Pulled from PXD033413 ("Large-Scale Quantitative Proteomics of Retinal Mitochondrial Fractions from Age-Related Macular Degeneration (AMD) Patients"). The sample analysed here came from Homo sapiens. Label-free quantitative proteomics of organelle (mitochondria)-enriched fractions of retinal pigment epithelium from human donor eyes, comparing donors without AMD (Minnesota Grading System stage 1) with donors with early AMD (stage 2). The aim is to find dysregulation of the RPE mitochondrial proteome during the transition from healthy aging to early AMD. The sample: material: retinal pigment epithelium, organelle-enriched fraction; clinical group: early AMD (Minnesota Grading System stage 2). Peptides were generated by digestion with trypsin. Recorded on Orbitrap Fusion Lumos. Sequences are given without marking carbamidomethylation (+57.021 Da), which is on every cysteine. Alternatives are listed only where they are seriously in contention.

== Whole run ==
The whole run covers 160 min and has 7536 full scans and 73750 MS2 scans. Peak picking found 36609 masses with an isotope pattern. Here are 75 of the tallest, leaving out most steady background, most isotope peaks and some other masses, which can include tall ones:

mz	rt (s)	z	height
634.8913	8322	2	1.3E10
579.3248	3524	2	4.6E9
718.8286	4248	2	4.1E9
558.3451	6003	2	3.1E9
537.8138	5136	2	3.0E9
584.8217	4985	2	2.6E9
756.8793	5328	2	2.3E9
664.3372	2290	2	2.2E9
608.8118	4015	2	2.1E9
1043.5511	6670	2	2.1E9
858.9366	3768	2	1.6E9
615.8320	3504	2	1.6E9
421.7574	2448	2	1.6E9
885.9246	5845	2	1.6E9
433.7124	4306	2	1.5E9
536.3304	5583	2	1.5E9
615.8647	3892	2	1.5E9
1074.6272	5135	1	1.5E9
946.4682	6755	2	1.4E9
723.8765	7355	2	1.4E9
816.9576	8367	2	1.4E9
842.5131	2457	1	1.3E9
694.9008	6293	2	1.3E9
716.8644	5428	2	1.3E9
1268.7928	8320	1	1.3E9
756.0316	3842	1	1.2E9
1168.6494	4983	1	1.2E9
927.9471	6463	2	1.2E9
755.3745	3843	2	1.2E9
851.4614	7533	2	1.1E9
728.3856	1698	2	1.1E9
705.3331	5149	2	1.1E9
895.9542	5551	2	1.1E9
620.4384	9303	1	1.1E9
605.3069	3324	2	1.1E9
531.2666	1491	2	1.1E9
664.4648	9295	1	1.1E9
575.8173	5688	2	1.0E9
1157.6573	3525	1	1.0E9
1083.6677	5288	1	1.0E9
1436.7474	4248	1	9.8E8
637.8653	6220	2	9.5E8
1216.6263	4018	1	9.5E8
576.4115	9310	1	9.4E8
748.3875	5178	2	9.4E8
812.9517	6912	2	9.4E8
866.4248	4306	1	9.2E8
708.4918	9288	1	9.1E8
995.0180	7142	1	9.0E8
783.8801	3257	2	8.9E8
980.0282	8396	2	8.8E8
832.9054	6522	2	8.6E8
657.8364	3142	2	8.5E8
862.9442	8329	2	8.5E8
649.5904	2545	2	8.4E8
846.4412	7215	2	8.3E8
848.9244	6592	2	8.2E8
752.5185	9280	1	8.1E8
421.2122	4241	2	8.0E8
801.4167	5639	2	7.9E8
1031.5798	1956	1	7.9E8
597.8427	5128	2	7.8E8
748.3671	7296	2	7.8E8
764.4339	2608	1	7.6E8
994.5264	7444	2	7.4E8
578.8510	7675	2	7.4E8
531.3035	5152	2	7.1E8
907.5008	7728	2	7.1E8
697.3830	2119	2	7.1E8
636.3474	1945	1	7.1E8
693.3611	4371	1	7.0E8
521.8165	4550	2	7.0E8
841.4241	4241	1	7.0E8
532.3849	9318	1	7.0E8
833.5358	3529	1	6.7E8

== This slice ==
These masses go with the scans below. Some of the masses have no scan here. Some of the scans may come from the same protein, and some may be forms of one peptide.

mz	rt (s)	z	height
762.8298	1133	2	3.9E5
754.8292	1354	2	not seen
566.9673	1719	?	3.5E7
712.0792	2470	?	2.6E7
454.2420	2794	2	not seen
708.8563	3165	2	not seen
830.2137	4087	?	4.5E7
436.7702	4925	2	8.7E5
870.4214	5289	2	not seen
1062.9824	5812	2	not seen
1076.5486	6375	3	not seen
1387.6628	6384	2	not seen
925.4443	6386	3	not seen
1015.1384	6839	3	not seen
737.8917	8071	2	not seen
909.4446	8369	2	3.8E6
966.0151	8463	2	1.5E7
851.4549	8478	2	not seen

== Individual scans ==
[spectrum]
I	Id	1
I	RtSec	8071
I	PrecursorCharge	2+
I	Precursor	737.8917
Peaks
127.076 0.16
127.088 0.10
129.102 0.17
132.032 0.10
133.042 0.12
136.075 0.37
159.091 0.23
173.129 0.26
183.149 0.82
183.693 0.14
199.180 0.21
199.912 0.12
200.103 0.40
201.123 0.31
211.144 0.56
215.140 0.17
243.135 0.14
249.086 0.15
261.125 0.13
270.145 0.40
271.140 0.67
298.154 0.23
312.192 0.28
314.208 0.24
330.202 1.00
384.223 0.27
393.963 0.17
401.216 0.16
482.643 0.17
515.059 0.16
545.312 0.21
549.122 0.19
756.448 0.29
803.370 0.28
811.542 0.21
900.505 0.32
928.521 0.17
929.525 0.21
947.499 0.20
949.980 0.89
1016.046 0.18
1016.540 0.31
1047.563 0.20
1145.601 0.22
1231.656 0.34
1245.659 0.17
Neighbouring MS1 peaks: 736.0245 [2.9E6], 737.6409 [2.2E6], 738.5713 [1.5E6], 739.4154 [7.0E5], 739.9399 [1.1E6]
Call: AQALVQYLEEPLT
Certainty: high
Annotated peaks: 330.202 [y3] | 271.140 [b3] | 200.103 [b2] | 136.075 [immonium Y] | 1016.540 [b9] | 312.192 [y3-H2O] | 384.223 [b4] | 215.140 [y2-H2O]

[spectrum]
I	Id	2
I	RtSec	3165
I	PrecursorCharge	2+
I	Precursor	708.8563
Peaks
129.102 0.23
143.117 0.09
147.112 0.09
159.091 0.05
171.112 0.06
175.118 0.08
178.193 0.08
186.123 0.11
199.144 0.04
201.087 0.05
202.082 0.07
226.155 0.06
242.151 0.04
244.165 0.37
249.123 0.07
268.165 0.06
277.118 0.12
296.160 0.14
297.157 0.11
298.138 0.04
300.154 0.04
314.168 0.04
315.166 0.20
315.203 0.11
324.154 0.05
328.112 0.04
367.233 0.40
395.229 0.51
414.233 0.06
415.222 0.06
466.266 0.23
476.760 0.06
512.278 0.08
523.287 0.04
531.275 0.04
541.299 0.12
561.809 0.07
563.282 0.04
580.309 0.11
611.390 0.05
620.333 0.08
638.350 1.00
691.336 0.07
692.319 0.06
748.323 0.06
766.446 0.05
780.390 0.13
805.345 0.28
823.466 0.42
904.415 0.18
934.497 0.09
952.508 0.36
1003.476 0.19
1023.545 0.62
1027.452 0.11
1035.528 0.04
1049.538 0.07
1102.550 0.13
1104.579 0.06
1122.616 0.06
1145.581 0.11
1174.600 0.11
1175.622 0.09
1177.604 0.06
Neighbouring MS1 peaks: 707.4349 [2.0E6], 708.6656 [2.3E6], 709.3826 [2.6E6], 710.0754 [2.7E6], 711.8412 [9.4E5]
Call: NSIVVVGGCPVCR
Certainty: very high
Annotated peaks: 805.345 [y7] | 315.166 [b3] | 1003.476 [y9] | 904.415 [y8] | 1102.550 [y10] | 297.157 [b3-H2O] | 175.118 [y1] | 202.082 [b2] | 748.323 [y6] | 414.233 [b4] | 298.138 [b3-NH3] | 531.275 [y4]

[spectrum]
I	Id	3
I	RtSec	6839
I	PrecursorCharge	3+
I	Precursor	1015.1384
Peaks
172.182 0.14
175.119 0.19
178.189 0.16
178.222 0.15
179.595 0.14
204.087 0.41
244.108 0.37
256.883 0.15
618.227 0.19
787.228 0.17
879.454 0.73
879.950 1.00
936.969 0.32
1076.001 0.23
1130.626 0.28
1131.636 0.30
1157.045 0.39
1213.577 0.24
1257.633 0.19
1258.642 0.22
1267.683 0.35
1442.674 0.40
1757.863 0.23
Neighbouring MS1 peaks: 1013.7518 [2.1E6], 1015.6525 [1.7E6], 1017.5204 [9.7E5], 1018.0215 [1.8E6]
Call: GWMNEIYNYDPETYHATLTHSVFVR
Certainty: high
Annotated peaks: 879.950 [y15(2+) 13C] | 879.454 [y15(2+)] | 1157.045 [y19(2+)] | 244.108 [b2] | 1267.683 [y11] | 936.969 [y16(2+)] | 1131.636 [y10 13C] | 1130.626 [y10] | 1213.577 [y20(2+)] | 1757.863 [y15] | 175.119 [y1] | 618.227 [b5]

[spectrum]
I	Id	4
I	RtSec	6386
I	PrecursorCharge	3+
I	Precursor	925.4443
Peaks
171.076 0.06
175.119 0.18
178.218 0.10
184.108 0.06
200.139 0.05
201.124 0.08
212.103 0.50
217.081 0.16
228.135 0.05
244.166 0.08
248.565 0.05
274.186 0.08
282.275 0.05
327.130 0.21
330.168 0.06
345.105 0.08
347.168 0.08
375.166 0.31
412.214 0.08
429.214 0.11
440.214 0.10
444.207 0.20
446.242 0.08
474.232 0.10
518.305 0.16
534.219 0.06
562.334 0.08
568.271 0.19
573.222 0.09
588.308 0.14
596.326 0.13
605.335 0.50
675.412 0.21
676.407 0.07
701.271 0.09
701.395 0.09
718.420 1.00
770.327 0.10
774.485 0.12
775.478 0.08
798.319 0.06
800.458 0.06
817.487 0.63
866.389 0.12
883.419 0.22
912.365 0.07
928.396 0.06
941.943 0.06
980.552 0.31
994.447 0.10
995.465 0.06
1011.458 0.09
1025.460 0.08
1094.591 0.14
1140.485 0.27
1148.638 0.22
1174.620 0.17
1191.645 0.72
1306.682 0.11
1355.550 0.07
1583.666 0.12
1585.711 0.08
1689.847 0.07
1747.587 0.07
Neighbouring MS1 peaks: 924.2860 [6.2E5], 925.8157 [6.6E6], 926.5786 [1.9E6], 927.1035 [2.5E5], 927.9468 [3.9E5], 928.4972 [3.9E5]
Call: TDLNPDNLQGGDDLDPNYVLSSR[Deamidated]VR
Certainty: high
Annotated peaks: 718.420 [y6] | 1191.645 [y10] | 817.487 [y7] | 212.103 [int(NP)] | 605.335 [y5] | 980.552 [y8] | 375.166 [int(PNY)] | 883.419 [b8] | 327.130 [int(NPD)] | 444.207 [b4] | 568.271 [int(PDNLQ)] | 175.119 [y1] | 1174.620 [y10-NH3] | 518.305 [y4] | 217.081 [b2] | 1094.591 [y9] | 588.308 [y5-NH3] | 596.326 [y10(2+)] | 1583.666 [b15] | 866.389 [b8-NH3] | 1306.682 [y11] | 994.447 [b9-NH3] | 770.327 [b7] | 440.214 [int(DLNP)] | 474.232 [int(PNYV)] | 701.395 [y6-NH3] | 274.186 [y2] | 201.124 [int(LS)] | 345.105 [int(GGDD)] | 184.108 [int(NP-CO)] | 800.458 [y7-NH3] | 330.168 [b3] | 200.139 [int(LN-CO)] | 228.135 [int(LN)]

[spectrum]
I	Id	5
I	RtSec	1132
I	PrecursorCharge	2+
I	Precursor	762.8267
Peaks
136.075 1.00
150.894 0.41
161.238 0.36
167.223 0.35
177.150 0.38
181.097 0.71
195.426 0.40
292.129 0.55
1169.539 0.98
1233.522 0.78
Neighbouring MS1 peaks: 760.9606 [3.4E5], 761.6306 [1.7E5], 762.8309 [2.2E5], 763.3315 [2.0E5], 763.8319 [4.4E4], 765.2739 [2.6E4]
Call: YQSGGGSVSENHM[Oxidation]R
Certainty: low
Annotated peaks: 136.075 [immonium Y] | 1233.522 [y12] | 292.129 [b2]

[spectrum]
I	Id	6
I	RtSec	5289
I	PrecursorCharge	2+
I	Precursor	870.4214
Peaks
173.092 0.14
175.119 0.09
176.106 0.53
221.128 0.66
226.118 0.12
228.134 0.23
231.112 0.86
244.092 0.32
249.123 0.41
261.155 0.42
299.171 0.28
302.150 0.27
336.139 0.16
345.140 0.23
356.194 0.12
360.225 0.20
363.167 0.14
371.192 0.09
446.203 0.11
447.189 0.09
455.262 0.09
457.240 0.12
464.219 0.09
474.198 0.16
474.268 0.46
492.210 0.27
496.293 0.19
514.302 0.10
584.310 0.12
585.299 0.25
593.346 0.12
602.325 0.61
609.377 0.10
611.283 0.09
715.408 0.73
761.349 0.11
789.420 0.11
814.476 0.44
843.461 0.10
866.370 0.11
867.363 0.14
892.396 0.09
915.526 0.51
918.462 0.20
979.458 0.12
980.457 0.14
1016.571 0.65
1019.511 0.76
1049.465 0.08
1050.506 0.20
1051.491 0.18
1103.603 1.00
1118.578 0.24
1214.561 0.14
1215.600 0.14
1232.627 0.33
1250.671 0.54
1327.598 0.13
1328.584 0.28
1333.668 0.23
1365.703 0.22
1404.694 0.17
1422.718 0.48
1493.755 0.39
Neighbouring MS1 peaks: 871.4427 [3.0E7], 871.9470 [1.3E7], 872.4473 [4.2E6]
Call: GMFATNVTENVLNSSR
Certainty: high
Annotated peaks: 1019.511 [y9] | 1232.627 [y11] | 1118.578 [y10] | 1333.668 [y12] | 918.462 [y8] | 1404.694 [y13] | 336.139 [b3] | 1215.600 [y11-NH3] | 789.420 [y7] | 446.203 [y4-NH3] | 175.119 [y1]

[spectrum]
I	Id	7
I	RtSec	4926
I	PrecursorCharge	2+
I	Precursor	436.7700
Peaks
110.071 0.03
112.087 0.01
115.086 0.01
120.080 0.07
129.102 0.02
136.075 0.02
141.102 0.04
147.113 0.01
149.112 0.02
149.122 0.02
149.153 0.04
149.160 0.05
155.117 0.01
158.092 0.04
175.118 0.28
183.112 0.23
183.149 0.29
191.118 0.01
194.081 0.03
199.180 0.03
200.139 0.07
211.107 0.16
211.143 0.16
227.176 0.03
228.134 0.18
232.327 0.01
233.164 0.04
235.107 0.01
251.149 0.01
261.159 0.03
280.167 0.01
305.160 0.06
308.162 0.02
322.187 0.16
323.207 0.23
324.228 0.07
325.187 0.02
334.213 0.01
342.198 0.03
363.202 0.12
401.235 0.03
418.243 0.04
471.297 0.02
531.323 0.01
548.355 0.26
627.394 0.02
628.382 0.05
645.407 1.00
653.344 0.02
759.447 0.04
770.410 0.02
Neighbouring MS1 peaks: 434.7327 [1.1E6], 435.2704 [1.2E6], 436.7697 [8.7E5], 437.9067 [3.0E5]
Call: LNPILFR
Certainty: very high
Annotated peaks: 645.407 [y5] | 183.149 [int(PI-CO)] | 175.118 [y1] | 548.355 [y4] | 323.207 [y5(2+)] | 228.134 [b2] | 211.107 [b2-NH3] | 211.143 [int(PI)] | 322.187 [y2] | 200.139 [a2] | 120.080 [immonium F] | 324.228 [int(PIL)] | 305.160 [y2-NH3] | 628.382 [y5-NH3] | 418.243 [y3-NH3] | 759.447 [y6] | 233.164 [int(LF-CO)] | 158.092 [y1-NH3] | 199.180 [int(IL-CO)] | 261.159 [int(LF)] | 227.176 [int(IL)] | 471.297 [int(PILF)] | 325.187 [b3] | 308.162 [b3-NH3] | 531.323 [y4-NH3] | 112.087 [immonium R-NH3]

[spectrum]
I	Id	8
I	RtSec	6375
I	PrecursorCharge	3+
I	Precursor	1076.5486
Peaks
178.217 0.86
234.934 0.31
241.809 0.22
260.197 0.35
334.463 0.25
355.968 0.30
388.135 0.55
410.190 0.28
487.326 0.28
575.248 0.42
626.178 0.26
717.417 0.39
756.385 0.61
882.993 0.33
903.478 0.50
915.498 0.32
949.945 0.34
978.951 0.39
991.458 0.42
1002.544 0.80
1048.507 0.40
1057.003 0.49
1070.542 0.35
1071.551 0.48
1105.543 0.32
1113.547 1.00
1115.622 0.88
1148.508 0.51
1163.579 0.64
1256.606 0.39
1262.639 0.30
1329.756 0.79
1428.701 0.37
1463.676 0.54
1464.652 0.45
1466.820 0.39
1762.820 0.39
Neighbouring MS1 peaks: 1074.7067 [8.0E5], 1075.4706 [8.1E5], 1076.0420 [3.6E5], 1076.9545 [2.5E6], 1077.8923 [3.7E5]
Call: TAVID[Dehydrated]HHNYDISDLGQHTLIVADTENLLK
Certainty: very low
Close rivals: TAVIDHHNYD[Dehydrated]ISDLGQHTLIVADTENLLK (very low); T[Dehydrated]AVIDHHNYDISDLGQHTLIVADTENLLK (very low)
The doubt is over which residue is modified.
Annotated peaks under the best match: 1113.547 [b20(2+)] | 1115.622 [y10] | 1002.544 [y9] | 1329.756 [y12] | 756.385 [b7] | 1463.676 [b13] | 1148.508 [b10] | 903.478 [y8] | 1057.003 [b19(2+)] | 991.458 [b18-H2O(2+)] | 1048.507 [b19-NH3(2+)] | 1466.820 [y13] | 717.417 [y6] | 260.197 [y2] | 1070.542 [prec-H2O(3+)] | 949.945 [b17(2+)] | 882.993 [y16(2+)] | 487.326 [y4]

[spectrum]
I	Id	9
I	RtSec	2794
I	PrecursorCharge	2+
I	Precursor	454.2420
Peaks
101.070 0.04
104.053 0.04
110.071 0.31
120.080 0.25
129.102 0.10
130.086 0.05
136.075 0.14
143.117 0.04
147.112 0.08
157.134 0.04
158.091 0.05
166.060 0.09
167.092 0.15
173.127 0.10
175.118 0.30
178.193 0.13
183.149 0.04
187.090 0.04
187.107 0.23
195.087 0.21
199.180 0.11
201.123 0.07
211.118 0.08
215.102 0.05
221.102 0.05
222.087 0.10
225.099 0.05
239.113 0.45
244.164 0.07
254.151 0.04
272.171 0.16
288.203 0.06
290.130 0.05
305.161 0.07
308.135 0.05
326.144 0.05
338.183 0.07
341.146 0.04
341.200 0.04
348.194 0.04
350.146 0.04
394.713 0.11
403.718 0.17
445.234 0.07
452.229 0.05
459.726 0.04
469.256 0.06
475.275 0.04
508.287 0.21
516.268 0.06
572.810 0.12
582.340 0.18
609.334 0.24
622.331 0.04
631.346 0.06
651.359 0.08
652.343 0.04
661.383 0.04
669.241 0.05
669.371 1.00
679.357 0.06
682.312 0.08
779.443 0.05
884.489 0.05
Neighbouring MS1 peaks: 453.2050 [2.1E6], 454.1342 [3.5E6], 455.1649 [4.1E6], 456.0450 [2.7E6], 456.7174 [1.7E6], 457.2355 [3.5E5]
Call: THSLFFR
Certainty: very high
Annotated peaks: 669.371 [y5] | 239.113 [b2] | 110.071 [immonium H] | 175.118 [y1] | 120.080 [immonium F] | 582.340 [y4] | 403.718 [y6(2+)] | 394.713 [y6-H2O(2+)] | 173.127 [int(SL-CO)] | 211.118 [a2] | 651.359 [y5-H2O] | 445.234 [prec-H2O(2+)] | 201.123 [int(SL)] | 305.161 [y2-NH3] | 338.183 [int(HSL)] | 469.256 [y3] | 158.091 [y1-NH3] | 221.102 [b2-H2O] | 225.099 [int(HS)] | 452.229 [y3-NH3] | 326.144 [b3] | 308.135 [b3-H2O] | 348.194 [int(SLF)] | 652.343 [y5-NH3]

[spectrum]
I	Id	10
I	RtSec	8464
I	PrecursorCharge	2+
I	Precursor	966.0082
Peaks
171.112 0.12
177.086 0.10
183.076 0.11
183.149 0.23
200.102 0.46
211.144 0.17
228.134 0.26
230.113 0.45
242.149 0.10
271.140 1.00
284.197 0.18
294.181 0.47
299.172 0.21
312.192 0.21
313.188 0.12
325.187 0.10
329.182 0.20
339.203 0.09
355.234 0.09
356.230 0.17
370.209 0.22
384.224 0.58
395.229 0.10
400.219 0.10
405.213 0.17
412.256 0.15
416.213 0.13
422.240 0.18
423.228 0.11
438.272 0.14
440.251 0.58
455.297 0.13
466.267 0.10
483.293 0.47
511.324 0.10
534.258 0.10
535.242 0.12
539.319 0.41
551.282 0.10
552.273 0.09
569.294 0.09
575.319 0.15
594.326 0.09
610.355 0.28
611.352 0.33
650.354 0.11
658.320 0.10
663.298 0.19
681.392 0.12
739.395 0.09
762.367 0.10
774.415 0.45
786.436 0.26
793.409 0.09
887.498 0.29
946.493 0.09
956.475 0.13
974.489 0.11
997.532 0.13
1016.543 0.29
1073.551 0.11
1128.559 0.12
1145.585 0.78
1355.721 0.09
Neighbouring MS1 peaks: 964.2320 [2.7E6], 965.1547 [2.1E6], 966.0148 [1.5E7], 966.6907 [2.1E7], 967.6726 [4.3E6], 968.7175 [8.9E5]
Compared with scan 1, this peptide measures about 456.23 Da heavier. Shared peaks include that scan's b2, b3, b4 and b9. Moved by the same mass: scan 1's y3 to 786.436 (y8 here).
Call: AQALVQYLEEPLTQVAAS
Certainty: very high
Annotated peaks: 271.140 [b3] | 1145.585 [b10] | 384.224 [b4] | 440.251 [int(PLTQ)] | 483.293 [b5] | 294.181 [int(PLT-H2O)] | 200.102 [b2] | 774.415 [b7] | 230.113 [y3-H2O] | 539.319 [int(PLTQV)] | 611.352 [b6] | 1016.543 [b9] | 887.498 [b8] | 610.355 [int(PLTQVA)] | 228.134 [int(VQ)] | 786.436 [y8] | 183.149 [int(PL-CO)] | 370.209 [int(QVAA)] | 312.192 [int(PLT)] | 299.172 [int(QVA)] | 329.182 [y4-H2O] | 284.197 [int(ALV)] | 405.213 [int(QYL)] | 211.144 [int(PL)] | 356.230 [a4] | 412.256 [int(QALV)] | 455.297 [a5] | 313.188 [int(QAL)] | 171.112 [int(VA)] | 1128.559 [b10-NH3] | 535.242 [int(YLEE)] | 183.076 [b2-NH3] | 400.219 [int(TQVA)] | 177.086 [y2] | 534.258 [int(QYLE)] | 466.267 [b5-NH3] | 242.149 [int(VAA)] | 594.326 [b6-NH3] | 1355.721 [b12]

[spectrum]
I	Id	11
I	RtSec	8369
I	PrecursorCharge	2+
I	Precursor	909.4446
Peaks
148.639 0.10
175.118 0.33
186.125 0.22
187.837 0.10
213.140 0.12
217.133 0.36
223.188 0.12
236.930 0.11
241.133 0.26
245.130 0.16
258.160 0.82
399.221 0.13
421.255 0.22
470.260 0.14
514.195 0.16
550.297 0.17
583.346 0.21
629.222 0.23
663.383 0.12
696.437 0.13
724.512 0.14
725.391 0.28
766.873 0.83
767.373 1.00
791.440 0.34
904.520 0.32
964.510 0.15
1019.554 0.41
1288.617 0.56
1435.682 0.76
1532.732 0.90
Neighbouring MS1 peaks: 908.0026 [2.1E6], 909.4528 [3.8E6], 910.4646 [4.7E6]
Call: WVPFD[Dehydrated]GDDIQLEFVR
Certainty: low
Close rivals: WVPFDGD[Dehydrated]DIQLEFVR (low)
The doubt is over which residue is modified.
Annotated peaks under the best match: 767.373 [y13(2+) 13C] | 1532.732 [y13] | 766.873 [y13(2+)] | 258.160 [a2] | 1435.682 [y12] | 1288.617 [y11] | 1019.554 [y8] | 217.133 [int(PF-CO)] | 791.440 [y6] | 175.118 [y1] | 904.520 [y7] | 629.222 [int(PFD[Dehydrated]GDD)] | 421.255 [y3] | 550.297 [y4] | 514.195 [int(PFD[Dehydrated]GD)] | 245.130 [int(PF)] | 470.260 [int(DIQL)] | 663.383 [y5]

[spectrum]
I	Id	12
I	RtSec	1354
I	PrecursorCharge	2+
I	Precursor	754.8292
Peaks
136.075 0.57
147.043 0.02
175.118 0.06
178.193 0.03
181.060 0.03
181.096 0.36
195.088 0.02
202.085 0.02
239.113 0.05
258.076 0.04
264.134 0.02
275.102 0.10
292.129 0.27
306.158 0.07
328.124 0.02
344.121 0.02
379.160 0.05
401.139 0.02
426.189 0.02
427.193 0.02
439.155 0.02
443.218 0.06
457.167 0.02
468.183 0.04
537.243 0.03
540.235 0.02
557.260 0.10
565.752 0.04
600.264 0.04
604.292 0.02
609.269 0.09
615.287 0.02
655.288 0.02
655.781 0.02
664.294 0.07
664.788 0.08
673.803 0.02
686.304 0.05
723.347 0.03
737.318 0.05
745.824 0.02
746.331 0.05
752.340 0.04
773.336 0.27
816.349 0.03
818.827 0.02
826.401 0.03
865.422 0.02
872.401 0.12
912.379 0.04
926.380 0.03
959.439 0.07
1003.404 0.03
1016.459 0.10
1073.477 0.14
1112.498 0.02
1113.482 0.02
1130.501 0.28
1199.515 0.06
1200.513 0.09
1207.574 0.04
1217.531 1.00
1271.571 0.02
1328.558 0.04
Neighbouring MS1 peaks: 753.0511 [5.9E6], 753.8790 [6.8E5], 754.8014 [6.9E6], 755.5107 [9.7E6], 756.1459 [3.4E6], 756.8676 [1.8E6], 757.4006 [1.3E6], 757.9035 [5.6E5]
Call: YQSGGGSVSENHMR
Certainty: very high
Annotated peaks: 1217.531 [y12] | 136.075 [immonium Y] | 1130.501 [y11] | 773.336 [y6] | 292.129 [b2] | 1073.477 [y10] | 872.401 [y7] | 275.102 [b2-NH3] | 1016.459 [y9] | 557.260 [y4] | 1200.513 [y12-NH3] | 609.269 [y12(2+)] | 664.788 [y13-NH3(2+)] | 306.158 [y2] | 664.294 [y13-H2O(2+)] | 959.439 [y8] | 443.218 [y3] | 175.118 [y1] | 1199.515 [y12-H2O] | 686.304 [y5] | 379.160 [b3] | 565.752 [y11(2+)] | 1328.558 [y13-NH3] | 600.264 [y12-H2O(2+)] | 468.183 [int(SENH)] | 537.243 [y10(2+)] | 264.134 [a2] | 1113.482 [y11-NH3] | 426.189 [y3-NH3] | 540.235 [y4-NH3] | 1112.498 [y11-H2O] | 745.824 [prec-H2O(2+)]

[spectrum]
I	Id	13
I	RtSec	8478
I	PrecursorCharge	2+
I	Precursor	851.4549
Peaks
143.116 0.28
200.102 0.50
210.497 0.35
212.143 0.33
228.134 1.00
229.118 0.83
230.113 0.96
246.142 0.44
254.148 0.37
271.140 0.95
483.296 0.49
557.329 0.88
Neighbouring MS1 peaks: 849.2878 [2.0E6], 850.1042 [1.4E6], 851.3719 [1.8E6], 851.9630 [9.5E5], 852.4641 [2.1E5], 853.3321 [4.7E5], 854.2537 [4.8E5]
Relative to scan 1, this peptide measures about 227.13 Da heavier. Recurring here: scan 1's b2 and b3. Moved by the same mass: that scan's y3 to 557.329 (y5 here).
Call: AQALVQYLEEPLTQV
Certainty: high
Annotated peaks: 228.134 [y2-H2O] | 230.113 [int(TQ)] | 271.140 [b3] | 557.329 [y5] | 229.118 [y2-NH3] | 200.102 [b2] | 483.296 [b5] | 246.142 [y2]

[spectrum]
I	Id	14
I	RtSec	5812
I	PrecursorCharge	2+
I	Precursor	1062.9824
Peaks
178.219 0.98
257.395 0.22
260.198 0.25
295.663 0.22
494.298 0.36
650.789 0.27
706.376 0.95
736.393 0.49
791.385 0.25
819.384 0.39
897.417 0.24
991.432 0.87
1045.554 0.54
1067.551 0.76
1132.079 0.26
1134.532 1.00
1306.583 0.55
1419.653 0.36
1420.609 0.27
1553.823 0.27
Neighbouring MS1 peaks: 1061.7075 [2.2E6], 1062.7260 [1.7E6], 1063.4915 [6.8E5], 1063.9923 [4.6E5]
Call: KDEDAFLGDPDTDPDSFLK
Certainty: high
Annotated peaks: 1134.532 [y10] | 706.376 [y6] | 991.432 [b9] | 1306.583 [y12] | 819.384 [b7] | 494.298 [y4] | 1419.653 [y13] | 260.198 [y2]

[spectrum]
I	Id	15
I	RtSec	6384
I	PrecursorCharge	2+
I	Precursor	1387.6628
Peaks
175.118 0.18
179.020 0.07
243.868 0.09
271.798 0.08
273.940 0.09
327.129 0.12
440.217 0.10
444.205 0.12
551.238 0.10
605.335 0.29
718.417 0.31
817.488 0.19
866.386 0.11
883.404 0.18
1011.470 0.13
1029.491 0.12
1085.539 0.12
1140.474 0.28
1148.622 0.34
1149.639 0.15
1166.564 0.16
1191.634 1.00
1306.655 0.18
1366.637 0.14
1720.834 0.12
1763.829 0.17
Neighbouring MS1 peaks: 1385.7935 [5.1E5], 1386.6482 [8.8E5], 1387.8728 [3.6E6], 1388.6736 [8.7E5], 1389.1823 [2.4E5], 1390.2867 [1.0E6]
Call: TDLNPDNLQGGDDLDPNYVLSSR[Deamidated]VR
Certainty: low
Annotated peaks: 1191.634 [y10] | 718.417 [y6] | 605.335 [y5] | 817.488 [y7] | 883.404 [b8] | 175.118 [y1] | 1306.655 [y11] | 1763.829 [y16] | 1011.470 [b9] | 444.205 [b4] | 327.129 [int(NPD)] | 866.386 [b8-NH3]

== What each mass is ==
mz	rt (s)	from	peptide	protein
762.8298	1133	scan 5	YQSGGGSVSENHM[Oxidation]R (uncertain)	CYP20A1, if the peptide is right
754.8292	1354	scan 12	YQSGGGSVSENHMR	CYP20A1
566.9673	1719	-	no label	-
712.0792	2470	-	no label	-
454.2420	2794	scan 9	THSLFFR	DDOST
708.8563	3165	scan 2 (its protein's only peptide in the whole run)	NSIVVVGGCPVCR	BRI3 (rests on one peptide)
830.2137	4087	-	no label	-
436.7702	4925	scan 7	LNPILFR	DDOST
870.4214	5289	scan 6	GMFATNVTENVLNSSR	GPAM
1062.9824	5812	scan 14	KDEDAFLGDPDTDPDSFLK	GGT7
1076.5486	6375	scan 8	TAVID[Dehydrated]HHNYDISDLGQHTLIVADTENLLK (only a guess)	DDOST, if the peptide is right
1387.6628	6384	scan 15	TDLNPDNLQGGDDLDPNYVLSSR[Deamidated]VR (only a guess)	CKB, if the peptide is right
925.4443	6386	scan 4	TDLNPDNLQGGDDLDPNYVLSSR[Deamidated]VR	CKB
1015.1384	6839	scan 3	GWMNEIYNYDPETYHATLTHSVFVR	TEX2
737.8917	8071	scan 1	AQALVQYLEEPLT	LAMTOR2
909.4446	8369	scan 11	WVPFD[Dehydrated]GDDIQLEFVR (site uncertain)	DDOST
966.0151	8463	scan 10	AQALVQYLEEPLTQVAAS	LAMTOR2
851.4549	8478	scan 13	AQALVQYLEEPLTQV	LAMTOR2

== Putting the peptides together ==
- Scans 1, 10 and 13: 3 peptides of Ragulator complex protein LAMTOR2 (LAMTOR2, Q9Y2Q5). These scans cover residues 108-125 of its 125 residues.
- Scans 7, 9 and 11: 3 peptides of Dolichyl-diphosphooligosaccharide--protein glycosyltransferase 48 kDa subunit (DDOST, P39656). These scans cover residues 59-65, 192-198 and 345-359 of its 456 residues. Scan 8 may belong here too.